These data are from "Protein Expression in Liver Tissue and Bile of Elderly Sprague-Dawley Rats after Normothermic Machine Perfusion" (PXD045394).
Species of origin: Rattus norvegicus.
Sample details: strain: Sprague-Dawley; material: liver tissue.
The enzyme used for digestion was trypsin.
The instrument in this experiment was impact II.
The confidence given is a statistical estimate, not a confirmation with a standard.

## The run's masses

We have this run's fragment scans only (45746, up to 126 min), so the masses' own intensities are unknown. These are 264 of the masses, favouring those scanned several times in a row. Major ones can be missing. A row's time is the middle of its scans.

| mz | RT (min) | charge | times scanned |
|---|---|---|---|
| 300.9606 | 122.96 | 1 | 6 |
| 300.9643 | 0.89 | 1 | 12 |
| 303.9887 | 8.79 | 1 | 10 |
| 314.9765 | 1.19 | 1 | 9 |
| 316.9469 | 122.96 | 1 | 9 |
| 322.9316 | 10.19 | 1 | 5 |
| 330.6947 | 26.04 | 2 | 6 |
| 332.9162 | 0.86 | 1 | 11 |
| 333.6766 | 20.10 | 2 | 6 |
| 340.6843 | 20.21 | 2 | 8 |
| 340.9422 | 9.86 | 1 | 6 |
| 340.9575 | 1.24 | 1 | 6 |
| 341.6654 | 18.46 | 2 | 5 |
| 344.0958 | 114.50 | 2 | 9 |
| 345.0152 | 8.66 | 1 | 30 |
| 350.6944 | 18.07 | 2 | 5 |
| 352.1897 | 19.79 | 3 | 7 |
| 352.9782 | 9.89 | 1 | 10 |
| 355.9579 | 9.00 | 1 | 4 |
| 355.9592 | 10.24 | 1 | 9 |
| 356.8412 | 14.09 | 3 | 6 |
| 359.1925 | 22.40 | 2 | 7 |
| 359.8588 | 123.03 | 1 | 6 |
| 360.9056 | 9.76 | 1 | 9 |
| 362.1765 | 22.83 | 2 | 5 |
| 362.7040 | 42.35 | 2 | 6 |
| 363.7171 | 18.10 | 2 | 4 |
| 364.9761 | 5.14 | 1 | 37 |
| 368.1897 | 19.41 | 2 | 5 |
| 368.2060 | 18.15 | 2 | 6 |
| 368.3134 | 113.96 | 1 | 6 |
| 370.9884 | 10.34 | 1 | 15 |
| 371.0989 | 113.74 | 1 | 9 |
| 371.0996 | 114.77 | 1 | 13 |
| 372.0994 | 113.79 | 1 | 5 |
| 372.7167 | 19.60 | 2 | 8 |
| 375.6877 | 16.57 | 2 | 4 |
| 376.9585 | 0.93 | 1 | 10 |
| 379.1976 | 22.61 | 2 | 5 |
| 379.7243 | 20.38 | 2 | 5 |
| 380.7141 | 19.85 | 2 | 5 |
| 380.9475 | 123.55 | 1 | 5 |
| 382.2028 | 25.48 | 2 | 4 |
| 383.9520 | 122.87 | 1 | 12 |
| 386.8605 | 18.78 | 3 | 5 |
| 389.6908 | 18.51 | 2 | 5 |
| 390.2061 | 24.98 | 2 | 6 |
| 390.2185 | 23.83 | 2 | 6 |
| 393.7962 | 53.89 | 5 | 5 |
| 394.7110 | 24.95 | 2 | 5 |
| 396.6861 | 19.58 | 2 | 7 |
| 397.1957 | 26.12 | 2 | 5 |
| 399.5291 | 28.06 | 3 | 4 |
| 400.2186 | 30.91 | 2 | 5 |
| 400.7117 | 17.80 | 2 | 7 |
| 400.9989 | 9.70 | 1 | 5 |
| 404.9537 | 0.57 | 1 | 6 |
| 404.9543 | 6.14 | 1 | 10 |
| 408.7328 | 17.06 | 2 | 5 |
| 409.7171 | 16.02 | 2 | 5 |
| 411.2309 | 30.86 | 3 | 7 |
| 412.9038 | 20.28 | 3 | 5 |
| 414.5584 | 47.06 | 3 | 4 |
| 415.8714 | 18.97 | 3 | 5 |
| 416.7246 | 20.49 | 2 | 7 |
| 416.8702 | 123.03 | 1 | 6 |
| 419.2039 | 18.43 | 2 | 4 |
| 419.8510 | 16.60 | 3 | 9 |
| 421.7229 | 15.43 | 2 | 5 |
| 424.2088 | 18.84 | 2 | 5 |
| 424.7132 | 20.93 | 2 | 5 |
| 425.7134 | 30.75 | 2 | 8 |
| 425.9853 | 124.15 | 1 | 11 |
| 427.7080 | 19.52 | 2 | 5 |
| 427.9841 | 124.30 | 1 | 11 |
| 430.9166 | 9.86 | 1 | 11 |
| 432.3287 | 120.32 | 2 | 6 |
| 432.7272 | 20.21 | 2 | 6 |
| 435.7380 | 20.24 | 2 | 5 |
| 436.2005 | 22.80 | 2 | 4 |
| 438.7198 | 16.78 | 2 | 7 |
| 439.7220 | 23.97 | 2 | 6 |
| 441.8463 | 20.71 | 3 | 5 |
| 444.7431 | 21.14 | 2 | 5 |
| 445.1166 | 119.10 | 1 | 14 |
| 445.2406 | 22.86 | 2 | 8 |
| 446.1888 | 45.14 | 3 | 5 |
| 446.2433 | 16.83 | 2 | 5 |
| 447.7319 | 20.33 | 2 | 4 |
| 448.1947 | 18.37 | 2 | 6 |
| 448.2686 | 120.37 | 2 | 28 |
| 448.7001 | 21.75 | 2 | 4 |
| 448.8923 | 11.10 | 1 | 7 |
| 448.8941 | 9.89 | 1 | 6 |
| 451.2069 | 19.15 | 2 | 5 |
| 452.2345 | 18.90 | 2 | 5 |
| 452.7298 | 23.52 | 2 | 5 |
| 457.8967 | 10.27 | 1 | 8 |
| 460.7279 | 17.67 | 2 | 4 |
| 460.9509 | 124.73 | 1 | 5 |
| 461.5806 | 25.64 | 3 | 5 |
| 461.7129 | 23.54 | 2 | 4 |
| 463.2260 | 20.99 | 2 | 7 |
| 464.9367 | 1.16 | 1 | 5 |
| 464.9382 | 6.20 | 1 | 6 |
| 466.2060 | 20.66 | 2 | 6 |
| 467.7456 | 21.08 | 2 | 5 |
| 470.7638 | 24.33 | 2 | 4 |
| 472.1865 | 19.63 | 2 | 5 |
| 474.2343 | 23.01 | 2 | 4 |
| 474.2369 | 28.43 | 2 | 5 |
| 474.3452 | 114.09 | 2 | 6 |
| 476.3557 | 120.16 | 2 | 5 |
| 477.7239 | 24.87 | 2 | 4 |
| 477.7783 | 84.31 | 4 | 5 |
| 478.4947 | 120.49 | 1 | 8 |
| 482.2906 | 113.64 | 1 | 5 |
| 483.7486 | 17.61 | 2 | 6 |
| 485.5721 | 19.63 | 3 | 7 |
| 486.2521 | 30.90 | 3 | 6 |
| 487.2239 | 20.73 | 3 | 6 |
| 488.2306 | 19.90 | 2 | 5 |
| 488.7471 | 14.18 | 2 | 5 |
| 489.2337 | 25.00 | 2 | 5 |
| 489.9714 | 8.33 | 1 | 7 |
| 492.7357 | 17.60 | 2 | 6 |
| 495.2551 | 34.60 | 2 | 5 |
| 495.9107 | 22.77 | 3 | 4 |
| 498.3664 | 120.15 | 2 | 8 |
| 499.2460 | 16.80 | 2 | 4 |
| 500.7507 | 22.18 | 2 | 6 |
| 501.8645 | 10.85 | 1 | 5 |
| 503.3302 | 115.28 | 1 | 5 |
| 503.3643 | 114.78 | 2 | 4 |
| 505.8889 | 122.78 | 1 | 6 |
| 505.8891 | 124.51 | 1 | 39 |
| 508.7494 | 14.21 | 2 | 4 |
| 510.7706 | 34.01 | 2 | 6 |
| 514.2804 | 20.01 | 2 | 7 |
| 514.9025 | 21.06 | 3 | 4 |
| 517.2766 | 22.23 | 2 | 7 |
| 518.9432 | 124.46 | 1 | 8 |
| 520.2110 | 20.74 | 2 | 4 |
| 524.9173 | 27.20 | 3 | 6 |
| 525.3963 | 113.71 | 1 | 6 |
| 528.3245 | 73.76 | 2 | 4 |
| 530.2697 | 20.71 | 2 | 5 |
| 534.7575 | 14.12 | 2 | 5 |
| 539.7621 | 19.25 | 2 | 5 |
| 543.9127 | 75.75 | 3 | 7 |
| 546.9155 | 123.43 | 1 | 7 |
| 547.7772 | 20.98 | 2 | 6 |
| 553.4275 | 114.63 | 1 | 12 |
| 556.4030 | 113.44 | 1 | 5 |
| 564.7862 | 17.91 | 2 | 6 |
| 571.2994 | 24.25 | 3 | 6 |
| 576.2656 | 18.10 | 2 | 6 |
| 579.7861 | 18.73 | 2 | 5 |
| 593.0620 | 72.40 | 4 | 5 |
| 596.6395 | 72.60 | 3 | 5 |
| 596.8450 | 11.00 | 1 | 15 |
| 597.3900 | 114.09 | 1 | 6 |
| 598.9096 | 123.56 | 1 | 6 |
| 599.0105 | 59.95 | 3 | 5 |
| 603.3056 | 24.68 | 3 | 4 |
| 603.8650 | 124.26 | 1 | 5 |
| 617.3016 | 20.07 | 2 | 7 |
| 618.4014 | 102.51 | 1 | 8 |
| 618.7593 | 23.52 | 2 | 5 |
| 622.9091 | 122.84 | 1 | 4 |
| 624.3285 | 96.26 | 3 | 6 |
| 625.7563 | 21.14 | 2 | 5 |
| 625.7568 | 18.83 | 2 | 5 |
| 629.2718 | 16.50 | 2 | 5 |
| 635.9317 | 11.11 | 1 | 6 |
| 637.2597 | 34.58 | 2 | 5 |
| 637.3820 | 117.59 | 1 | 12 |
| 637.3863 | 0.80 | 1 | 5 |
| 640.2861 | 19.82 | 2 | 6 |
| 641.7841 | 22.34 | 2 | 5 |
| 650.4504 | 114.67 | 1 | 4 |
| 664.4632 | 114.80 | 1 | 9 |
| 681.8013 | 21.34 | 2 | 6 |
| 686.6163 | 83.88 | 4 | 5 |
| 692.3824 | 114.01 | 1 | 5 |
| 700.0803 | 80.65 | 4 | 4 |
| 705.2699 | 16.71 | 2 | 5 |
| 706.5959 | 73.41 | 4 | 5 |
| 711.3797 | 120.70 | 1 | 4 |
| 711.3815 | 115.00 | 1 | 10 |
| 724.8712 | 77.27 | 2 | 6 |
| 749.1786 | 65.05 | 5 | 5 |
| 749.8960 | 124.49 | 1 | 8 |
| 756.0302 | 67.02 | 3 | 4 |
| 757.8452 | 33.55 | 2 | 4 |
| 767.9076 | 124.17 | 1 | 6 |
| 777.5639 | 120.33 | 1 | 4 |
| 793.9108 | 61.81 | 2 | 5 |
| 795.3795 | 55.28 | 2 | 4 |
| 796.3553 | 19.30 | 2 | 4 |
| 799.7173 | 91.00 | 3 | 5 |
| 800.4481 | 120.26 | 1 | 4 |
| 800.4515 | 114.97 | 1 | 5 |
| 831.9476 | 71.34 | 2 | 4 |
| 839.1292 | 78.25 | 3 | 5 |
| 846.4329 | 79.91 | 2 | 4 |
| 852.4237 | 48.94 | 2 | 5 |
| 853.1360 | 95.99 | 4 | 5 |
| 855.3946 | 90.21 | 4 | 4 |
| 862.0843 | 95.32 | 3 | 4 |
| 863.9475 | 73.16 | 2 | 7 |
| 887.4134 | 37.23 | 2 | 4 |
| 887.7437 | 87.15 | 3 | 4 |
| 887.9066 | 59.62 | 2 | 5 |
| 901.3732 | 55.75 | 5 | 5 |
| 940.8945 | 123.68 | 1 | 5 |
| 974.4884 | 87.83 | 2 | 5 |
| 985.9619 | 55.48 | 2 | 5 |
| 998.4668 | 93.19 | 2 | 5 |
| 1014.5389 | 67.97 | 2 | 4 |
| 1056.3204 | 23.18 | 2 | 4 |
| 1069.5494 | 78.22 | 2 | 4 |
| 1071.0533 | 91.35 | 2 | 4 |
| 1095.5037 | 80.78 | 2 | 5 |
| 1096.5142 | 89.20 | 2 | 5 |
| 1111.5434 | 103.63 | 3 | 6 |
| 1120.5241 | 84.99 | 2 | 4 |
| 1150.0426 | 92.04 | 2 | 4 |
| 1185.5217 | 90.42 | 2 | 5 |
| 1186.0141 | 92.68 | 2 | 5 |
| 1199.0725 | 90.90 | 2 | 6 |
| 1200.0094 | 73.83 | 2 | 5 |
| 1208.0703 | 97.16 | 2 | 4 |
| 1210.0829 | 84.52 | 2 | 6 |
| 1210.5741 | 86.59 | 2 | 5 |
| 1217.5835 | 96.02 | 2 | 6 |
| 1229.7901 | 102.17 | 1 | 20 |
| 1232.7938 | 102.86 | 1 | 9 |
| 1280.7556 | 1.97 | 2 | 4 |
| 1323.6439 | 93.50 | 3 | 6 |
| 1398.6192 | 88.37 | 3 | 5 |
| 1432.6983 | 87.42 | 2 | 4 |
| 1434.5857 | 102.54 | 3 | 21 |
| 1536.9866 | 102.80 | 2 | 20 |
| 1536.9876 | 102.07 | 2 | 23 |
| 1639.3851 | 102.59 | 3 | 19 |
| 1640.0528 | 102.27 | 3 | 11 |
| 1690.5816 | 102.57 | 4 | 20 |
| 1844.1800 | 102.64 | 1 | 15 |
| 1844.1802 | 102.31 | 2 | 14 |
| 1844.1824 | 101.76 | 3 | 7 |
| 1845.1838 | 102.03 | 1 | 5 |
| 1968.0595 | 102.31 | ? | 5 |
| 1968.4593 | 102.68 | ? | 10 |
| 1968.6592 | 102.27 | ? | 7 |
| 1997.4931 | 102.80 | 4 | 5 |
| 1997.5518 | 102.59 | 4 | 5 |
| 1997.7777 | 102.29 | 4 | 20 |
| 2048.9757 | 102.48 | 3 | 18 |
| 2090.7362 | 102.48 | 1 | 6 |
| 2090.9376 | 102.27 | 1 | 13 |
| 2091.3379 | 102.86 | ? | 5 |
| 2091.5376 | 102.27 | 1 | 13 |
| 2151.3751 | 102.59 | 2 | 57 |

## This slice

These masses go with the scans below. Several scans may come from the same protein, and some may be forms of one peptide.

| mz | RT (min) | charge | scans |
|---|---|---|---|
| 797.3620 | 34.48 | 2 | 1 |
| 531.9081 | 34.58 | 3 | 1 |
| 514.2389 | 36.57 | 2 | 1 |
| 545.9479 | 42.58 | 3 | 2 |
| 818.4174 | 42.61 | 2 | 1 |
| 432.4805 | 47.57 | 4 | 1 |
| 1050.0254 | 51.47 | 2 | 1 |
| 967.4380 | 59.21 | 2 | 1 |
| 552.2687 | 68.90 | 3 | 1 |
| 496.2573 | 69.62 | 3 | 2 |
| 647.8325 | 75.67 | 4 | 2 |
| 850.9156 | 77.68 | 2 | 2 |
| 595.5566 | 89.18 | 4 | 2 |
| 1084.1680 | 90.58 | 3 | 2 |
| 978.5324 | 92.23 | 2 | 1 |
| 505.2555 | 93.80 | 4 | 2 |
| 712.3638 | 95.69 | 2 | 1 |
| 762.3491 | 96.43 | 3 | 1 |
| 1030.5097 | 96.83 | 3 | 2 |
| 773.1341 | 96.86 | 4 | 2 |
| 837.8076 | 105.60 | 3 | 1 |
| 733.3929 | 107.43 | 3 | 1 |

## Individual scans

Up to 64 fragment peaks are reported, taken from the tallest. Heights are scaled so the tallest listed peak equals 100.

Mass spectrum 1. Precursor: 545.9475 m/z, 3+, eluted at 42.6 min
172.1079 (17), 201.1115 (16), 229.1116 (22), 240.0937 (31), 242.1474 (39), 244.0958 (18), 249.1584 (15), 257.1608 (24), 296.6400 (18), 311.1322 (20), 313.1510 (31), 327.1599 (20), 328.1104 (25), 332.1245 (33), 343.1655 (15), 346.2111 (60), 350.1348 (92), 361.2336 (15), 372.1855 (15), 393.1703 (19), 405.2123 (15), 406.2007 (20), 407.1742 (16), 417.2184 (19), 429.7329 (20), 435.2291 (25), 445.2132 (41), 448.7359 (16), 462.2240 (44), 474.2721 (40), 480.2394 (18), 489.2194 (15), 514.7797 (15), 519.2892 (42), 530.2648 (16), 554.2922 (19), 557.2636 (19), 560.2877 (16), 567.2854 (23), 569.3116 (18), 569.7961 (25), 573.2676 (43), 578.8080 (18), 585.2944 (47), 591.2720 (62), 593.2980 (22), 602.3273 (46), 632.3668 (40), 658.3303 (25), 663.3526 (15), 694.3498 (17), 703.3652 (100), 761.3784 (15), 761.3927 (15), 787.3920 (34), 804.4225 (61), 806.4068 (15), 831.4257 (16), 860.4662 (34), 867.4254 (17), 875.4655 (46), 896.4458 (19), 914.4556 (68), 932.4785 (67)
Interpretation: EGYLQIGATTQQAQK
Estimated confidence: 99%
Source protein: Carboxylesterase 1E (Ces1e, Q63108) (or a close relative)
Peak labels:
346.2111,y3
474.2721,y4
602.3273,y5
703.3652,y6
804.4225,y7
875.4655,y8
932.4785,y9
350.1348,b3
591.2720,b5
761.3784,b7
257.1608,y2-H2O
585.2944,y5-NH3
787.3920,y7-NH3
914.4556,y9-H2O
514.7797,y10-NH3^2
578.8080,y11-NH3^2
332.1245,b3-H2O
445.2132,b4-H2O
573.2676,b5-H2O
405.2123,int YLQ

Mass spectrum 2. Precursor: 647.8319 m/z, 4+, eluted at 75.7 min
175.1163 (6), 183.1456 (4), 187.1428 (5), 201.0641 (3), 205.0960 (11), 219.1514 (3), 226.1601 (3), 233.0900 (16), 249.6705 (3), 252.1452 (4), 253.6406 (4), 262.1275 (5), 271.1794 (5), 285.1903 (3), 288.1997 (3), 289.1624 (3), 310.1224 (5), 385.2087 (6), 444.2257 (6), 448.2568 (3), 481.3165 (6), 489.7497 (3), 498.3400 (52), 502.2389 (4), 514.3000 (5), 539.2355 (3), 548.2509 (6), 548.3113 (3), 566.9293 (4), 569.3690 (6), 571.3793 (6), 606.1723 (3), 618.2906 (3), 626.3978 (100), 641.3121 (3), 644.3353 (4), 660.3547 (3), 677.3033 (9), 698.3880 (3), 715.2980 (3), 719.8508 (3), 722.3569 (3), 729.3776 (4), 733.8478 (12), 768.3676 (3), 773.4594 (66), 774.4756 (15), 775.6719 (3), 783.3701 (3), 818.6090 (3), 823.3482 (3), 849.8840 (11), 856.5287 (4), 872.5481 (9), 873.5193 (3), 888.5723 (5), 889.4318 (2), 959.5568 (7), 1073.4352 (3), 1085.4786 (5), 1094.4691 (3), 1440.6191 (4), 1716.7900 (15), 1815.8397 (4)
Interpretation: MKPSTVVGDHGDEIYSVFGAPILR
Estimated confidence: 99%
Source protein: Carboxylesterase 1E (Ces1e, Q63108)
Peak labels:
175.1163,y1
288.1997,y2
498.3400,y4
249.6705,y4^2
569.3690,y5
285.1903,y5^2
626.3978,y6
773.4594,y7
872.5481,y8
959.5568,y9
444.2257,b4
644.3353,b6
677.3033,b13^2
733.8478,b14^2
1716.7900,b16
1815.8397,b17
271.1794,y2-NH3
481.3165,y4-NH3
849.8840,b16-H2O^2
205.0960,int FG

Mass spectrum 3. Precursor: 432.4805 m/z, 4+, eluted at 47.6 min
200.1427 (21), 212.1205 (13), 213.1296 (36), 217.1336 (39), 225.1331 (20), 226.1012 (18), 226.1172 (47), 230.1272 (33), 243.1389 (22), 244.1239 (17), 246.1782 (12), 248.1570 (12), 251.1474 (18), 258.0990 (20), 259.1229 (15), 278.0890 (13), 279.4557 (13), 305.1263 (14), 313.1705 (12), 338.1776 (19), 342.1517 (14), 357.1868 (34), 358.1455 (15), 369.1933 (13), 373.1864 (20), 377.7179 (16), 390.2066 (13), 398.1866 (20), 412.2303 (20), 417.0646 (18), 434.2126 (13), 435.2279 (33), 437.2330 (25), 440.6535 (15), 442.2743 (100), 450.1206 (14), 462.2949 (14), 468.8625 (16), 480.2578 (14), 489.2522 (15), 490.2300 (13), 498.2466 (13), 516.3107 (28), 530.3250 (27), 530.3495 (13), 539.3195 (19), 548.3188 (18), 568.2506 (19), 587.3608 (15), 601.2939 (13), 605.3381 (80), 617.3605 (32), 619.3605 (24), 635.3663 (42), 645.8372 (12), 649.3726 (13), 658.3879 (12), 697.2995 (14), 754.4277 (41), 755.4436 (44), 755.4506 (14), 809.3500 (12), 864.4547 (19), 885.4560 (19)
Interpretation: KNNIPFQMHTVELR
Estimated confidence: 90%
Source protein: Glutathione S-transferase theta-1 (Gstt1, Q01579)
Peak labels:
516.3107,y4
617.3605,y5
754.4277,y6
377.7179,y6^2
885.4560,y7
357.1868,b3
369.1933,y6-NH3^2
225.1331,b2-H2O
226.1172,b2-NH3

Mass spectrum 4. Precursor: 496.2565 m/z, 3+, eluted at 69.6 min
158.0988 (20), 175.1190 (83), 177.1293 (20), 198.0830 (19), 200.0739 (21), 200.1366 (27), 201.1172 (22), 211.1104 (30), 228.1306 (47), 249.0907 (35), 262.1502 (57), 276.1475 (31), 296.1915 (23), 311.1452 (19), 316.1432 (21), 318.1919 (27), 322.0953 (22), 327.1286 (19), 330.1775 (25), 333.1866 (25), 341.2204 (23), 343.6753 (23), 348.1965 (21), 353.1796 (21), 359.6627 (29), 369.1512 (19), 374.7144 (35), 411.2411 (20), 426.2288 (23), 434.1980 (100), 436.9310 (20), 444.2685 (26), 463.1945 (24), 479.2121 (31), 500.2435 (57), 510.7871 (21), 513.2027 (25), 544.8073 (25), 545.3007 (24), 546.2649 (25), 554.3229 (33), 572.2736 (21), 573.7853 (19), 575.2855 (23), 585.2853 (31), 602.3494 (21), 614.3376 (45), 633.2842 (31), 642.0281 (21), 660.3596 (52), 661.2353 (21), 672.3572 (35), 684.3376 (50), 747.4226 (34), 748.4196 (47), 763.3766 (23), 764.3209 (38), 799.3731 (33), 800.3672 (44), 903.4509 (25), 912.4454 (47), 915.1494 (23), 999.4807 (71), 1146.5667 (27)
Interpretation: LNLFSLDLHGDSR
Estimated confidence: 99%
Source protein: Carboxylesterase 1E (Ces1e, Q63108)
Peak labels:
175.1190,y1
262.1502,y2
434.1980,y4
684.3376,y6
799.3731,y7
912.4454,y8
999.4807,y9
500.2435,y9^2
1146.5667,y10
573.7853,y10^2
228.1306,b2
341.2204,b3
211.1104,b2-NH3
200.1366,a2

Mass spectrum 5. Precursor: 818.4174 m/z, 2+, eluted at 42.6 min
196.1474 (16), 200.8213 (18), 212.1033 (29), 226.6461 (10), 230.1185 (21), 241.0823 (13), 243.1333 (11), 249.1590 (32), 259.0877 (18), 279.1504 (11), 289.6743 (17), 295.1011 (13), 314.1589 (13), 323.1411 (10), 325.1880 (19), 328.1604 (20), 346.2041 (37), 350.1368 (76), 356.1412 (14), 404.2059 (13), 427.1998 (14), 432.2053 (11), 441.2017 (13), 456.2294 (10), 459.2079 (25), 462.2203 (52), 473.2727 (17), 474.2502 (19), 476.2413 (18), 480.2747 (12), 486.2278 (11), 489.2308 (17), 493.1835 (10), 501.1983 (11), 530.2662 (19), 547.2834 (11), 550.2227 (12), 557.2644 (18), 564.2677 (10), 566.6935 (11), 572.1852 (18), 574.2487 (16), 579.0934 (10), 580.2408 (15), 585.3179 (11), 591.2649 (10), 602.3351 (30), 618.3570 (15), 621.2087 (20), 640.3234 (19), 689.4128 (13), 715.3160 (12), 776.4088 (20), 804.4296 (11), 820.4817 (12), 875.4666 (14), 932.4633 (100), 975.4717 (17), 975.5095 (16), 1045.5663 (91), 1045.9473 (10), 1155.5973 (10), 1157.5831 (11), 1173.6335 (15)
Same neutral mass as scan 1, at another charge and at about the same time. The peaks in common include that scan's b3, y3, y5, y7, y8 and y9.
Interpretation: EGYLQIGATTQQAQK
Estimated confidence: 99%
Source protein: Carboxylesterase 1E (Ces1e, Q63108) (or a close relative)
Peak labels:
346.2041,y3
602.3351,y5
804.4296,y7
875.4666,y8
932.4633,y9
1045.5663,y10
1173.6335,y11
350.1368,b3
1155.5973,y11-H2O
574.2487,b5-NH3

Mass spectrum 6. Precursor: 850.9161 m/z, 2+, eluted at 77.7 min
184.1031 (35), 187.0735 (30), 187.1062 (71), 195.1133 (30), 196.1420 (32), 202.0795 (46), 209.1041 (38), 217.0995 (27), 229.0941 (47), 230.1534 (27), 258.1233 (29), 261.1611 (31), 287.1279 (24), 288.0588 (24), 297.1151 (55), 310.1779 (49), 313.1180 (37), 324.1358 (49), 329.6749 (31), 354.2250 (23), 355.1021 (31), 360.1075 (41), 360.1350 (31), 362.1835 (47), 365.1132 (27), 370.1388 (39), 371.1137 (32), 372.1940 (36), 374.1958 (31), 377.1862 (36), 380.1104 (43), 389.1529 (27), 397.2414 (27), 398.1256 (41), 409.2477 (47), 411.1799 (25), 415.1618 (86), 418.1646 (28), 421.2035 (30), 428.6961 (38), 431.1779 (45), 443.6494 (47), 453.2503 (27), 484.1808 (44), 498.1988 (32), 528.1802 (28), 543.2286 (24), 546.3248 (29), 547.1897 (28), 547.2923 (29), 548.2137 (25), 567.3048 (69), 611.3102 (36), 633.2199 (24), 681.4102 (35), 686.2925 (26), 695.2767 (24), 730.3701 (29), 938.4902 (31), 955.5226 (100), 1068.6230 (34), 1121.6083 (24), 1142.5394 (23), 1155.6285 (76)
Interpretation: DAGGNMSIQFLGTVYK
Estimated confidence: 99%
Source protein: Propionyl-CoA carboxylase alpha chain, mitochondrial (Pcca, P14882)
Peak labels:
310.1779,y2
409.2477,y3
567.3048,y5
955.5226,y8
1068.6230,y9
1155.6285,y10
187.0735,b2
415.1618,b5
633.2199,b7
938.4902,y8-NH3
398.1256,b5-NH3
528.1802,b6-H2O
229.0941,int GGN
360.1350,int GGNM

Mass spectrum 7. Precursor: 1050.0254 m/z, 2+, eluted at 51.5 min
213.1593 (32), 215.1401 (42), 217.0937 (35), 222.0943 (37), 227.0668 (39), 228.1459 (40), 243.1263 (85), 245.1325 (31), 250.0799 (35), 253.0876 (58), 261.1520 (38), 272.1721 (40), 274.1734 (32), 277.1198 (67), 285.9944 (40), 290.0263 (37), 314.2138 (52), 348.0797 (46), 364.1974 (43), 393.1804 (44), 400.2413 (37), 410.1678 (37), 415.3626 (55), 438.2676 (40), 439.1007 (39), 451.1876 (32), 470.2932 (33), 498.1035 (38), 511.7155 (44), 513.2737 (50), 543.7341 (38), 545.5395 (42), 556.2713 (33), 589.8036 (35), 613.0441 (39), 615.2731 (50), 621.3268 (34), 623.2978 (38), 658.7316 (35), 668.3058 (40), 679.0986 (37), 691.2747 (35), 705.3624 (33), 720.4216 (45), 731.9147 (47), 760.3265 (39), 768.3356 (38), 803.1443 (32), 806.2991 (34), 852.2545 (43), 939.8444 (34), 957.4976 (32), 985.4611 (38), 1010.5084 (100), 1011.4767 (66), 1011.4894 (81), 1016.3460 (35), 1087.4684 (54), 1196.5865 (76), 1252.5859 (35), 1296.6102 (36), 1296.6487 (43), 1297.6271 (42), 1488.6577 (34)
Interpretation: LVTFENVTGQPQQGAEQPR
Estimated confidence: 60%
Source protein: Protein transport protein Sec31A (Sec31a, Q9Z2Q1), if the peptide is right
Peak labels:
272.1721,y2
1010.5084,y9
1296.6102,y12
213.1593,b2
1296.6487,b12-H2O
1297.6271,b12-NH3

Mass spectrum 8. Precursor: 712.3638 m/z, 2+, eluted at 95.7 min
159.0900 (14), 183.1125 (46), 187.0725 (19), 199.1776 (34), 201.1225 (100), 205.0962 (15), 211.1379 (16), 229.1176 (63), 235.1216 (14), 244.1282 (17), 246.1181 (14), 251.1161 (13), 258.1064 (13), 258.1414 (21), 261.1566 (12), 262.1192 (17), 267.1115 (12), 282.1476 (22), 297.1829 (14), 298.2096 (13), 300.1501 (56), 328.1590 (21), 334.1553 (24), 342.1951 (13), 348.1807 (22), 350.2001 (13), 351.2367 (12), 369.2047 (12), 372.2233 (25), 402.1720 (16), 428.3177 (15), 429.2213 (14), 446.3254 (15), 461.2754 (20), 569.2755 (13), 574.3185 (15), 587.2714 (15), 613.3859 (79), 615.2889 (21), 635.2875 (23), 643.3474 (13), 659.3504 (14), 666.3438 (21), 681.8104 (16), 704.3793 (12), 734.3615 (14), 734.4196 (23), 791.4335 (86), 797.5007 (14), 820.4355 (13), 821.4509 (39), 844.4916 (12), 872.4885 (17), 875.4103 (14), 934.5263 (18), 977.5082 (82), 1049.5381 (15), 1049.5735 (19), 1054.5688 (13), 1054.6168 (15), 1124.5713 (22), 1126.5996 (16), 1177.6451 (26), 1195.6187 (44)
Interpretation: EVAFWSELLAMK
Estimated confidence: 45%
Source protein: Carboxylesterase 1E (Ces1e, Q63108), if the peptide is right
Peak labels:
791.4335,y7
977.5082,y8
1124.5713,y9
1195.6187,y10
229.1176,b2
300.1501,b3
282.1476,b3-H2O
429.2213,b4-H2O
615.2889,b5-H2O
201.1225,a2
298.2096,int LLA
159.0900,W immonium

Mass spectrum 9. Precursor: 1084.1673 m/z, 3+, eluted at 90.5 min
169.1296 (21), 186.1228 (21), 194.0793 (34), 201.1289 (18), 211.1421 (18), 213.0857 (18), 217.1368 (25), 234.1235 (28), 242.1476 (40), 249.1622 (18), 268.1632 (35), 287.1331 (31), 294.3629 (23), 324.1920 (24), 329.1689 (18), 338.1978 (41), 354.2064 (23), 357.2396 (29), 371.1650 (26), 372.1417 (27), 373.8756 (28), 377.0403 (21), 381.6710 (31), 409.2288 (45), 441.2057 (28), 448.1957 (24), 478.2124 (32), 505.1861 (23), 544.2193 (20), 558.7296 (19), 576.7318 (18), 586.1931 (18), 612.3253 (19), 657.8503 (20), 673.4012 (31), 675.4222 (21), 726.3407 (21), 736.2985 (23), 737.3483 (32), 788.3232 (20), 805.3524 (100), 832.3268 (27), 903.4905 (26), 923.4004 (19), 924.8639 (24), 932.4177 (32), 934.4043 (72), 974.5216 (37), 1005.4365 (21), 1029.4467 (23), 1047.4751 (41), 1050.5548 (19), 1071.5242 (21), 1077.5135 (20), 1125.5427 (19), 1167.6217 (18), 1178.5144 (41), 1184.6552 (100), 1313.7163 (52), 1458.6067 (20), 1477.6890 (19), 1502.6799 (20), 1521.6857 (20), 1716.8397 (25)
Interpretation: LQDYGFHAPTMSWPVAGTLMIEPTESEDK
Estimated confidence: 90%
Source protein: Glycine cleavage system P protein (Gldc, A0A8I6AWV3)
Peak labels:
478.2124,y4
805.3524,y7
934.4043,y8
1047.4751,y9
1178.5144,y10
1716.8397,y16
242.1476,b2
932.4177,b8
788.3232,y7-NH3
1502.6799,y14-H2O
268.1632,int PVA
544.2193,int PTESE

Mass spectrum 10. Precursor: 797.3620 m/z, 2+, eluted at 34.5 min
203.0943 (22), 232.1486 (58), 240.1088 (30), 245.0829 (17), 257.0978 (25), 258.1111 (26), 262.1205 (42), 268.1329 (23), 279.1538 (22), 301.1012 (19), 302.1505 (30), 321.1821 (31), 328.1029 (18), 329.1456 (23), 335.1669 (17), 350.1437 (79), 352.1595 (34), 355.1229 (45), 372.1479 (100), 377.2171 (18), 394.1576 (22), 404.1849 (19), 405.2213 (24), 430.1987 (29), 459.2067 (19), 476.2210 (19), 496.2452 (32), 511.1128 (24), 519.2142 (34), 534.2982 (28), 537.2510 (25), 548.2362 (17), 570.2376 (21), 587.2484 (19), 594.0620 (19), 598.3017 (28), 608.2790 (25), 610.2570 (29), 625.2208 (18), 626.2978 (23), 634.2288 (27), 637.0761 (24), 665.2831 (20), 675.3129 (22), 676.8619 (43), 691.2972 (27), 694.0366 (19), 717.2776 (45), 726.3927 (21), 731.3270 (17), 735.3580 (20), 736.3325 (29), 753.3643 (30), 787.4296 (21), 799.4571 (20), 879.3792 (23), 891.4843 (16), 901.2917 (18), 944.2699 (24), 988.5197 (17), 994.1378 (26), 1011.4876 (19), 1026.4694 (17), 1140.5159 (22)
Interpretation: SAHGTNPASAYMAGMK
Estimated confidence: 90%
Source protein: Glycine cleavage system P protein (Gldc, A0A8I6AWV3)
Peak labels:
537.2510,y5
1026.4694,y10
1140.5159,y11
736.3325,b8

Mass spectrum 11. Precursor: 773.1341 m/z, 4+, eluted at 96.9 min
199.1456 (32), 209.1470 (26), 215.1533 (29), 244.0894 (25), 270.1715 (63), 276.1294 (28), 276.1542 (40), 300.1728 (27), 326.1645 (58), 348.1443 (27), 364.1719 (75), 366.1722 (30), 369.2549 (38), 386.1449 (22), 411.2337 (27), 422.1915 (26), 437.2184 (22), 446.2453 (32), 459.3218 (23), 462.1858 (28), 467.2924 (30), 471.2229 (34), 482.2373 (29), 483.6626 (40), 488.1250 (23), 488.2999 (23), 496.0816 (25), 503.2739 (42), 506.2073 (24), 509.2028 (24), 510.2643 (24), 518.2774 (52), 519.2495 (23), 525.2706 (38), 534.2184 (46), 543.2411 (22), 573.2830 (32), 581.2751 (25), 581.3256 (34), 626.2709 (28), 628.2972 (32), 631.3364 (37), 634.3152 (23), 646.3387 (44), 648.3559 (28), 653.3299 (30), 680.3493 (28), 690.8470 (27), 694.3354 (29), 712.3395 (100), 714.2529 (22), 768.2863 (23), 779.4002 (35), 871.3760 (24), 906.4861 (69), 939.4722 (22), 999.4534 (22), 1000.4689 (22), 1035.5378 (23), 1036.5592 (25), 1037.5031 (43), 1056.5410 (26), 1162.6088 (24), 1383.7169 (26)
Interpretation: EFANIHPFVPLDQAQGYQQLFQELEK
Estimated confidence: 90%
Source protein: Glycine cleavage system P protein (Gldc, A0A8I6AWV3)
Peak labels:
276.1542,y2
518.2774,y4
646.3387,y5
906.4861,y7
1162.6088,y9
712.3395,b6
690.8470,b12^2
694.3354,b6-H2O
1037.5031,b9-H2O

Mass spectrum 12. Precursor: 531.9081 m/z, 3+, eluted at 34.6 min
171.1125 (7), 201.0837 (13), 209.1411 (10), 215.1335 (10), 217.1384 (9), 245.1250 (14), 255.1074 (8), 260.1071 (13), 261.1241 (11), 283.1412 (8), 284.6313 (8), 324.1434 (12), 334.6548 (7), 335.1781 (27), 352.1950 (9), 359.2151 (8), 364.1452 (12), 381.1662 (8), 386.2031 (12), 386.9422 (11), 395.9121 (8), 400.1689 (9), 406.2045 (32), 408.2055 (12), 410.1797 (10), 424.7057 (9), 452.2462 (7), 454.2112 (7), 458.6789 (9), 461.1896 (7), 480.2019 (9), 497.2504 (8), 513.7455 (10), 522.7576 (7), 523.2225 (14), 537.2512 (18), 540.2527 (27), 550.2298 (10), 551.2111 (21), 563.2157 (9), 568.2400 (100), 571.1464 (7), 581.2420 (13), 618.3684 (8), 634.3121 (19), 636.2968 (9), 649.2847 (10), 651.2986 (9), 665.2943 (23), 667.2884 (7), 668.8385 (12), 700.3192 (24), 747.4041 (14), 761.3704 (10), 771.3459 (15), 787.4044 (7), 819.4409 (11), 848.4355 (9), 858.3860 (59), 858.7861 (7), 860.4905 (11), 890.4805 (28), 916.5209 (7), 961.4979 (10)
Interpretation: SAHGTNPASAYMAGMK
Estimated confidence: 99%
Source protein: Glycine cleavage system P protein (Gldc, A0A8I6AWV3)
Peak labels:
335.1781,y3
406.2045,y4
537.2512,y5
700.3192,y6
771.3459,y7
858.3860,y8
513.7455,y10^2
454.2112,b5
568.2400,b6
284.6313,b6^2
665.2943,b7
261.1241,y2-NH3
550.2298,b6-H2O
551.2111,b6-NH3
324.1434,b7-H2O^2
540.2527,a6
260.1071,int MAG
283.1412,int NPA
410.1797,int HGTN

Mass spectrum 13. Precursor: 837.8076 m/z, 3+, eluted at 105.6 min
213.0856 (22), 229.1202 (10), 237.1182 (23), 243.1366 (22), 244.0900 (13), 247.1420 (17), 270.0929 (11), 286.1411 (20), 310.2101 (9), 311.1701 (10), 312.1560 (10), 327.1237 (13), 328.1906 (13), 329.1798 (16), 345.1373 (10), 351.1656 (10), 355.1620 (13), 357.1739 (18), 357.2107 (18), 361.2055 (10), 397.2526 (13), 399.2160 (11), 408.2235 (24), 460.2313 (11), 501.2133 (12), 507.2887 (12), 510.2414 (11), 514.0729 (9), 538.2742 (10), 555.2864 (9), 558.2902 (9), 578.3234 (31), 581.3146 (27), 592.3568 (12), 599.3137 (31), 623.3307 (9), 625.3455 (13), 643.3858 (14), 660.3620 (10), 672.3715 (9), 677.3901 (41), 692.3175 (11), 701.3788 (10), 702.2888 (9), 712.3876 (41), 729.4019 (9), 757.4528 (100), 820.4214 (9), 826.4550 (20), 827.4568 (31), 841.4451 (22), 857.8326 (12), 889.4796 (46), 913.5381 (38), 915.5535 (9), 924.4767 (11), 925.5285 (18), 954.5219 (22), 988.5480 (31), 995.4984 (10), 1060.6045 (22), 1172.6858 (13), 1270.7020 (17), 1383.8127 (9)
Interpretation: NKDQLLELIGDVIFGVPSVIVSR
Estimated confidence: 90%
Source protein: Carboxylesterase 1E (Ces1e, Q63108)
Peak labels:
757.4528,y7
913.5381,y9
1060.6045,y10
599.3137,b5
712.3876,b6
841.4451,b7
954.5219,b8
643.3858,y6-NH3
581.3146,b5-H2O
357.1739,int DQL

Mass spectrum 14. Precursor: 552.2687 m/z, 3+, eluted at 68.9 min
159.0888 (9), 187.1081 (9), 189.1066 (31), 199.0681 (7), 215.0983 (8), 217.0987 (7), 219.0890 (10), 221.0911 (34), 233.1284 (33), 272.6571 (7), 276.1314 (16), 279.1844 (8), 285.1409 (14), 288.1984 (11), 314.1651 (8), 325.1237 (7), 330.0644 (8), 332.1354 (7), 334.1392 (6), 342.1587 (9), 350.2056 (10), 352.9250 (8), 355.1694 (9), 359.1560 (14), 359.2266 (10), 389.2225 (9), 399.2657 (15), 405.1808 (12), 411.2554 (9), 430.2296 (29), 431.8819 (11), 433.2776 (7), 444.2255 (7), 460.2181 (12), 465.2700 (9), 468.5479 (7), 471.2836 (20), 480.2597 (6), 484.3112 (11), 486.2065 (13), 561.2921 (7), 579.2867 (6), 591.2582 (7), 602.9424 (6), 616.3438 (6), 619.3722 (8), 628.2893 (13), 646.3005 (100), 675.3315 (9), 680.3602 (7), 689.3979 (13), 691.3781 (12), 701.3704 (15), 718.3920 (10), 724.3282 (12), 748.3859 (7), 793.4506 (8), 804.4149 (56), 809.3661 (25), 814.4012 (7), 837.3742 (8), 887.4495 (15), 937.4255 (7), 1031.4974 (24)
Interpretation: DVSGVLFQYPDTEGK
Estimated confidence: 90%
Source protein: Glycine cleavage system P protein (Gldc, A0A8I6AWV3)
Peak labels:
646.3005,y6
809.3661,y7
937.4255,y8
359.1560,b4
628.2893,y6-H2O
187.1081,a2

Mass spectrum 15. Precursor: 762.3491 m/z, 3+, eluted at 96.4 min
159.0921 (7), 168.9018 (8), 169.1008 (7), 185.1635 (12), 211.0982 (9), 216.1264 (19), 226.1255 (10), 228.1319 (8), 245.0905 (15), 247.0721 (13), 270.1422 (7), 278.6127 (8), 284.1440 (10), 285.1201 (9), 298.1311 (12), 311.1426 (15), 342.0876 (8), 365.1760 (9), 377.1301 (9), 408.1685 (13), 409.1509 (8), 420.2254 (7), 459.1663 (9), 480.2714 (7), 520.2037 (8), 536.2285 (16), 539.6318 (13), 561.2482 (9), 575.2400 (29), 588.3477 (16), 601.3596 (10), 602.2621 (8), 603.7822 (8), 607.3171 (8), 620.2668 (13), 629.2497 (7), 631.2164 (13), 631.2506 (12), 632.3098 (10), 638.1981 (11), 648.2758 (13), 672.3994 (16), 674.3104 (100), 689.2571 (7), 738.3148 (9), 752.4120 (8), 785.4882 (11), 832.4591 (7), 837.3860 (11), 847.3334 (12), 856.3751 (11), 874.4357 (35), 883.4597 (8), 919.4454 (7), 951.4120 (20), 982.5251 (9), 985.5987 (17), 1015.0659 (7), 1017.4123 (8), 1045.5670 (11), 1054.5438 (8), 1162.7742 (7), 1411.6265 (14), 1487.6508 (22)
Interpretation: QEFGWILPTMMNYPPSDMK
Estimated confidence: 90%
Source protein: Carboxylesterase 1E (Ces1e, Q63108)
Peak labels:
674.3104,y6
837.3860,y7
951.4120,y8
1411.6265,y12
648.2758,b5
874.4357,b7
631.2506,b5-NH3
1054.5438,b9-H2O
377.1301,int MMN
409.1509,int MNY
159.0921,W immonium

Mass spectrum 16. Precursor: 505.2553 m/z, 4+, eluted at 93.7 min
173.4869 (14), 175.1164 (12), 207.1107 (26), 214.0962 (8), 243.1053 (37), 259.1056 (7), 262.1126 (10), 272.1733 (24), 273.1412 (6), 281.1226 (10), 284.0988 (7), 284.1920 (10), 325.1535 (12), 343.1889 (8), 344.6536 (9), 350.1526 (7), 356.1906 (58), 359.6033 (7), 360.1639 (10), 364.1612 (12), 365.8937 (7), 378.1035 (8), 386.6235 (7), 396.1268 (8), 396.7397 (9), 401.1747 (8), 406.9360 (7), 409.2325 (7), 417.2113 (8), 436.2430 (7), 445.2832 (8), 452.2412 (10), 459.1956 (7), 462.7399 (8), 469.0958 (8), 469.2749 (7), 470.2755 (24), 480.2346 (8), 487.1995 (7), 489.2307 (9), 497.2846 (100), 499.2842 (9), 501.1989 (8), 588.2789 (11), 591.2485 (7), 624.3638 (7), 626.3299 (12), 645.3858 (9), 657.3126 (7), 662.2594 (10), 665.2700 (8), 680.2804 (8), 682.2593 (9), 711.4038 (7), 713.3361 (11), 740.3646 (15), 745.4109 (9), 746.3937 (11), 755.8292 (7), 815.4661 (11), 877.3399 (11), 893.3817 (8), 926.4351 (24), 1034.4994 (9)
Interpretation: NQLLLEFSFWNEPQPR
Estimated confidence: 99%
Source protein: Nipsnap homolog 1 (Nipsnap1, A0A8I6ALY8)
Peak labels:
175.1164,y1
272.1733,y2
497.2846,y4
626.3299,y5
740.3646,y6
926.4351,y7
243.1053,b2
356.1906,b3
469.2749,b4
711.4038,b6

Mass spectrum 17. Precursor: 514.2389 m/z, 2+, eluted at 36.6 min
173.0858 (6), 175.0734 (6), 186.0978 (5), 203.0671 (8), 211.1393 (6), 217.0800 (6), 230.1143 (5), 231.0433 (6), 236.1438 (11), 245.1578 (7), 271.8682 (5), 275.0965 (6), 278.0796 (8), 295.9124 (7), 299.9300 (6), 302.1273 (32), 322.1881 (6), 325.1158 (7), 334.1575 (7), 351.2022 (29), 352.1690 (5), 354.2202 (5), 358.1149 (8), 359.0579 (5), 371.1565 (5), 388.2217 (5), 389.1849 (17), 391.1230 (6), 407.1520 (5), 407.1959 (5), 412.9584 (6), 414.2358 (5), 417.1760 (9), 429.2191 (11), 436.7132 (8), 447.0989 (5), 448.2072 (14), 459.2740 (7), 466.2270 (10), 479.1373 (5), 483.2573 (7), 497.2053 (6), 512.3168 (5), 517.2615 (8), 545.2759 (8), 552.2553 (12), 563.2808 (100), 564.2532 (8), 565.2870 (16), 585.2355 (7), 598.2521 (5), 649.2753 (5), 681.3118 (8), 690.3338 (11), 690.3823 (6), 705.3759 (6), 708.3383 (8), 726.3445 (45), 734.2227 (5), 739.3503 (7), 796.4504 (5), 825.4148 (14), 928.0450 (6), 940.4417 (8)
Interpretation: SDVYPDGFK
Estimated confidence: 99%
Source protein: Propionyl-CoA carboxylase alpha chain, mitochondrial (Pcca, P14882)
Peak labels:
351.2022,y3
466.2270,y4
563.2808,y5
726.3445,y6
825.4148,y7
940.4417,y8
203.0671,b2
545.2759,y5-H2O
708.3383,y6-H2O
175.0734,a2
417.1760,int PDGF

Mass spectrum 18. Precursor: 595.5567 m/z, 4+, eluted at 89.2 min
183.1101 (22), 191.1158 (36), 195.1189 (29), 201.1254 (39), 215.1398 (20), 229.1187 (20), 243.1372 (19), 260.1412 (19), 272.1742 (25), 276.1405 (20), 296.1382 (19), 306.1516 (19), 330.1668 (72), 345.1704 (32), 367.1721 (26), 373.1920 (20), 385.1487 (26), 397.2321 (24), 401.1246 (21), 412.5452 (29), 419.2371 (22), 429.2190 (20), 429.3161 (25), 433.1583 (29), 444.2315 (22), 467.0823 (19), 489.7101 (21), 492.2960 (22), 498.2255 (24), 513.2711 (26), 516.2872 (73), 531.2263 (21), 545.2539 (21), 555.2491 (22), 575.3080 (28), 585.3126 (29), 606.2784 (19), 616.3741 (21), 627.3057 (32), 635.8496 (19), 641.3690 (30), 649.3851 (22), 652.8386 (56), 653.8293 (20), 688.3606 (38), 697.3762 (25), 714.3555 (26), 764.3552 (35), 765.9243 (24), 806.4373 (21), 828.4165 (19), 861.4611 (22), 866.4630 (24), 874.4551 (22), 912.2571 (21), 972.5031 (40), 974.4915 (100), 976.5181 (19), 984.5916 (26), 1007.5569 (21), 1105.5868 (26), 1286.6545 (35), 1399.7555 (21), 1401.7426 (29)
Interpretation: EVAFWSELLAMKPLHAGHTEL
Estimated confidence: 90%
Source protein: Carboxylesterase 1E (Ces1e, Q63108)
Peak labels:
627.3057,y6
764.3552,y7
974.4915,y9
652.8386,y12^2
765.9243,y14^2
229.1187,b2
243.1372,y2-H2O
1286.6545,y12-H2O
1399.7555,y13-H2O
429.2190,b4-H2O
201.1254,a2
330.1668,int SEL
367.1721,int AGHT
419.2371,int PLHA

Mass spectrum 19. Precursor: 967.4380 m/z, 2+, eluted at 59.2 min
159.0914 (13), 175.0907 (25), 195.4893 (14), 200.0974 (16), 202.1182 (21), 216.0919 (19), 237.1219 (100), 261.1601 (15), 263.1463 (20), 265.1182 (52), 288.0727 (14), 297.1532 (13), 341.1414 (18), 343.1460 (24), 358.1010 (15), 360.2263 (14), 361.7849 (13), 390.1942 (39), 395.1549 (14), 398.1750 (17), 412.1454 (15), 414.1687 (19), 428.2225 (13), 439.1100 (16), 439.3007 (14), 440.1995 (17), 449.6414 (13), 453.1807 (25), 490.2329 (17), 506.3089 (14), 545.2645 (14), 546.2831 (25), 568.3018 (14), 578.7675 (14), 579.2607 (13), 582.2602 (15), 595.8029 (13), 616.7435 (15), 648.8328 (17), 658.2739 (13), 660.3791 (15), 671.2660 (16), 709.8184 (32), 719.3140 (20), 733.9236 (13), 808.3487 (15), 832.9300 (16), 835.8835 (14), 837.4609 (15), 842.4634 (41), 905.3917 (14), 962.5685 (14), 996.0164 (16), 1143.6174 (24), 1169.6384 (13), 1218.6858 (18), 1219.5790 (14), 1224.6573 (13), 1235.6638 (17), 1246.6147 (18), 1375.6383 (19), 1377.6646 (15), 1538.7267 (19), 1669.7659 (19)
Interpretation: TYMYEFQYRPSFSSK
Estimated confidence: 90%
Source protein: Carboxylesterase 1E (Ces1e, Q63108)
Peak labels:
1246.6147,y10
1538.7267,y12
1669.7659,y13
265.1182,b2
237.1219,a2

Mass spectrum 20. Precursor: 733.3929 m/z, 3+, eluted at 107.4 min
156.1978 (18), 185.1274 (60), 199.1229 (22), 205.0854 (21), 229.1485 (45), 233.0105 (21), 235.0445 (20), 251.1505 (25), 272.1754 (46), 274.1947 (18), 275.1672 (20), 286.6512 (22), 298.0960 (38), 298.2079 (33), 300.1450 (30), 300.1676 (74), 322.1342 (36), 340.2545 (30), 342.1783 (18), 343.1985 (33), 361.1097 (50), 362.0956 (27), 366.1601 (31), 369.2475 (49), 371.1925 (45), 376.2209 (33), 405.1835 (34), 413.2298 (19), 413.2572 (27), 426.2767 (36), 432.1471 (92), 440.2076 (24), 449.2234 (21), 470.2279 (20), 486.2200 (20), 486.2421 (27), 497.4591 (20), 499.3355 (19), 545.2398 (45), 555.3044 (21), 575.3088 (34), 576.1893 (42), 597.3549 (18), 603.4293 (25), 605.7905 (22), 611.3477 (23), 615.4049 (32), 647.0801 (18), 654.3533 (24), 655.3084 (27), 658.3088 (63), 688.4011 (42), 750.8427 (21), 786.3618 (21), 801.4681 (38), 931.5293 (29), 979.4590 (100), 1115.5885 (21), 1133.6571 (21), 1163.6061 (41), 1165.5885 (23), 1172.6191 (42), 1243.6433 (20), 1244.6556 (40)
Interpretation: [Carbamyl]-MADAIILAIAGGQELLAQTQK
Estimated confidence: 90%
Source protein: Protein transport protein Sec31A (Sec31a, Q9Z2Q1)
Peak labels:
275.1672,y2
376.2209,y3
575.3088,y5
688.4011,y6
801.4681,y7
1115.5885,y10
1172.6191,y11
1243.6433,y12
361.1097,b3
432.1471,b4
545.2398,b5
658.3088,b6

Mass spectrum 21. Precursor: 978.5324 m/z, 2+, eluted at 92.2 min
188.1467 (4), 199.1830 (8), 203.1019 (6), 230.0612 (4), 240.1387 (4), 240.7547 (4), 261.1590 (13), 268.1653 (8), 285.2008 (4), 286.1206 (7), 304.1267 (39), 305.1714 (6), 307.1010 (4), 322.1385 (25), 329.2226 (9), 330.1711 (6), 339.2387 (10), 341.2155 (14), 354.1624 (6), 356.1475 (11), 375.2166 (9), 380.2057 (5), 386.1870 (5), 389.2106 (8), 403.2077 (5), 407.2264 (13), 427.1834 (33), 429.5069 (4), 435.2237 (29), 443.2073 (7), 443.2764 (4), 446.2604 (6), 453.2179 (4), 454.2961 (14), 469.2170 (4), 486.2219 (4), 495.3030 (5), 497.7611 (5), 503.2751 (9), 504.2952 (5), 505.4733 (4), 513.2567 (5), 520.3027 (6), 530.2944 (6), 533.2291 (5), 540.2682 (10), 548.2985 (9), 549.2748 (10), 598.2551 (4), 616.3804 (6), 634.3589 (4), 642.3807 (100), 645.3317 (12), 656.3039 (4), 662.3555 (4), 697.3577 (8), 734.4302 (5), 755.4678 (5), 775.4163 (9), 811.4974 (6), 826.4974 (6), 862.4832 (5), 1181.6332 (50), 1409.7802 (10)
Interpretation: SSFLLNLPEEAIPVAVEK
Estimated confidence: 99%
Source protein: Carboxylesterase 1E (Ces1e, Q63108)
Peak labels:
375.2166,y3
446.2604,y4
642.3807,y6
755.4678,y7
826.4974,y8
1181.6332,y11
322.1385,b3
435.2237,b4
548.2985,b5
662.3555,b6
304.1267,b3-H2O
530.2944,b5-H2O
645.3317,b6-NH3
407.2264,a4
261.1590,int FL
268.1653,int PVA
341.2155,int LLN
427.1834,int PEEA
540.2682,int PEEAI

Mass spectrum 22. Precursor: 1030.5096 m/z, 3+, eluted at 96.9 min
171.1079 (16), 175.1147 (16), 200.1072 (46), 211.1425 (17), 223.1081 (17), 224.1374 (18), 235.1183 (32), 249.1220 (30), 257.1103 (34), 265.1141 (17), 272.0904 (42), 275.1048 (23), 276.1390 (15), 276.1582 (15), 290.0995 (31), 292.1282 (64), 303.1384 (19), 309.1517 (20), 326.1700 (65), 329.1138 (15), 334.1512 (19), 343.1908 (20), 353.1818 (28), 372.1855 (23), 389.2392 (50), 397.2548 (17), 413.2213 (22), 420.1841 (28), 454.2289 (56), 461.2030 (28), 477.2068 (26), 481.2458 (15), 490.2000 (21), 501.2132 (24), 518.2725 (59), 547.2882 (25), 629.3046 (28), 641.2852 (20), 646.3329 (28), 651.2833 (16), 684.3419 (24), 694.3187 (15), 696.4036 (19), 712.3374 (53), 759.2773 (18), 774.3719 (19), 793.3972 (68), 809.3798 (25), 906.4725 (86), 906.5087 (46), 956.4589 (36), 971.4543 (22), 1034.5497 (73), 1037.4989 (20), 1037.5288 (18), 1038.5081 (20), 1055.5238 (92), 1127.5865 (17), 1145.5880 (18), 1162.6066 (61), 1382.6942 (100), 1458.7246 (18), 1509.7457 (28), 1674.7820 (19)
Same neutral mass as scan 11, in a different charge state and at about the same time. The peaks in common include scan 11's b6, y2, y4, y5 and y9.
Interpretation: EFANIHPFVPLDQAQGYQQLFQELEK
Estimated confidence: 99%
Source protein: Glycine cleavage system P protein (Gldc, A0A8I6AWV3)
Peak labels:
276.1582,y2
389.2392,y3
518.2725,y4
646.3329,y5
793.3972,y6
1034.5497,y8
1162.6066,y9
1382.6942,y11
712.3374,b6
809.3798,b7
956.4589,b8
1055.5238,b9
629.3046,y5-NH3
1145.5880,y9-NH3
694.3187,b6-H2O
1037.5288,b9-H2O
1038.5081,b9-NH3
249.1220,a2
684.3419,a6
211.1425,int PL
235.1183,int HP
292.1282,int YQ
326.1700,int PLD
420.1841,int YQQ
454.2289,int PLDQ
477.2068,int QGYQ

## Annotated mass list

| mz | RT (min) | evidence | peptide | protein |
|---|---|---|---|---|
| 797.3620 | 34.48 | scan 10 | SAHGTNPASAYMAGMK | Gldc |
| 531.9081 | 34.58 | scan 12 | SAHGTNPASAYMAGMK | Gldc |
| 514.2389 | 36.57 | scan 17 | SDVYPDGFK | Pcca |
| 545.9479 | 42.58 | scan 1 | EGYLQIGATTQQAQK | Ces1e (or a close relative) |
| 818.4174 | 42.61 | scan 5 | EGYLQIGATTQQAQK | Ces1e (or a close relative) |
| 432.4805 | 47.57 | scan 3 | KNNIPFQMHTVELR | Gstt1 |
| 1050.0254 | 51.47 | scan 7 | LVTFENVTGQPQQGAEQPR (uncertain) | Sec31a, if the peptide is right |
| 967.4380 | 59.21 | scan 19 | TYMYEFQYRPSFSSK | Ces1e |
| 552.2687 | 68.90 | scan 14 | DVSGVLFQYPDTEGK | Gldc |
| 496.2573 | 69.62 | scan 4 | LNLFSLDLHGDSR | Ces1e |
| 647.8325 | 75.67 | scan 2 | MKPSTVVGDHGDEIYSVFGAPILR | Ces1e |
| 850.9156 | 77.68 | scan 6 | DAGGNMSIQFLGTVYK | Pcca |
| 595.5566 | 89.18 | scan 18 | EVAFWSELLAMKPLHAGHTEL | Ces1e |
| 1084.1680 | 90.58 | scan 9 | LQDYGFHAPTMSWPVAGTLMIEPTESEDK | Gldc |
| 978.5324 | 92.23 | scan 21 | SSFLLNLPEEAIPVAVEK | Ces1e |
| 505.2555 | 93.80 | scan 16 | NQLLLEFSFWNEPQPR | Nipsnap1 |
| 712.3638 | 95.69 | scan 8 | EVAFWSELLAMK (only a guess) | Ces1e, if the peptide is right |
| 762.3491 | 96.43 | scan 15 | QEFGWILPTMMNYPPSDMK | Ces1e |
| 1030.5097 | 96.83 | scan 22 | EFANIHPFVPLDQAQGYQQLFQELEK | Gldc |
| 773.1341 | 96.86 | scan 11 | EFANIHPFVPLDQAQGYQQLFQELEK | Gldc |
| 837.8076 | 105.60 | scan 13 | NKDQLLELIGDVIFGVPSVIVSR | Ces1e |
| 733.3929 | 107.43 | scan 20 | [Carbamyl]-MADAIILAIAGGQELLAQTQK | Sec31a |

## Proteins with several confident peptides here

- Scans 1, 2, 4, 5, 13, 15, 18, 19 and 21: 8 peptides of Carboxylesterase 1E (Ces1e, Q63108). These scans cover residues 300-312, 352-370, 383-400, 411-433, 442-480, 522-536 and 541-561 of its 561 residues. 1 of the peptides could also come from a close relative. Scan 8 may belong here too.
- Scans 6 and 17: 2 peptides of Propionyl-CoA carboxylase alpha chain, mitochondrial (Pcca, P14882). These scans cover residues 514-522 and 629-644 of its 737 residues.
- Scans 9, 10, 11, 12, 14 and 22: 4 peptides of Glycine cleavage system P protein (Gldc, A0A8I6AWV3). These scans cover residues 262-276, 567-592, 641-656 and 877-905 of its 1012 residues.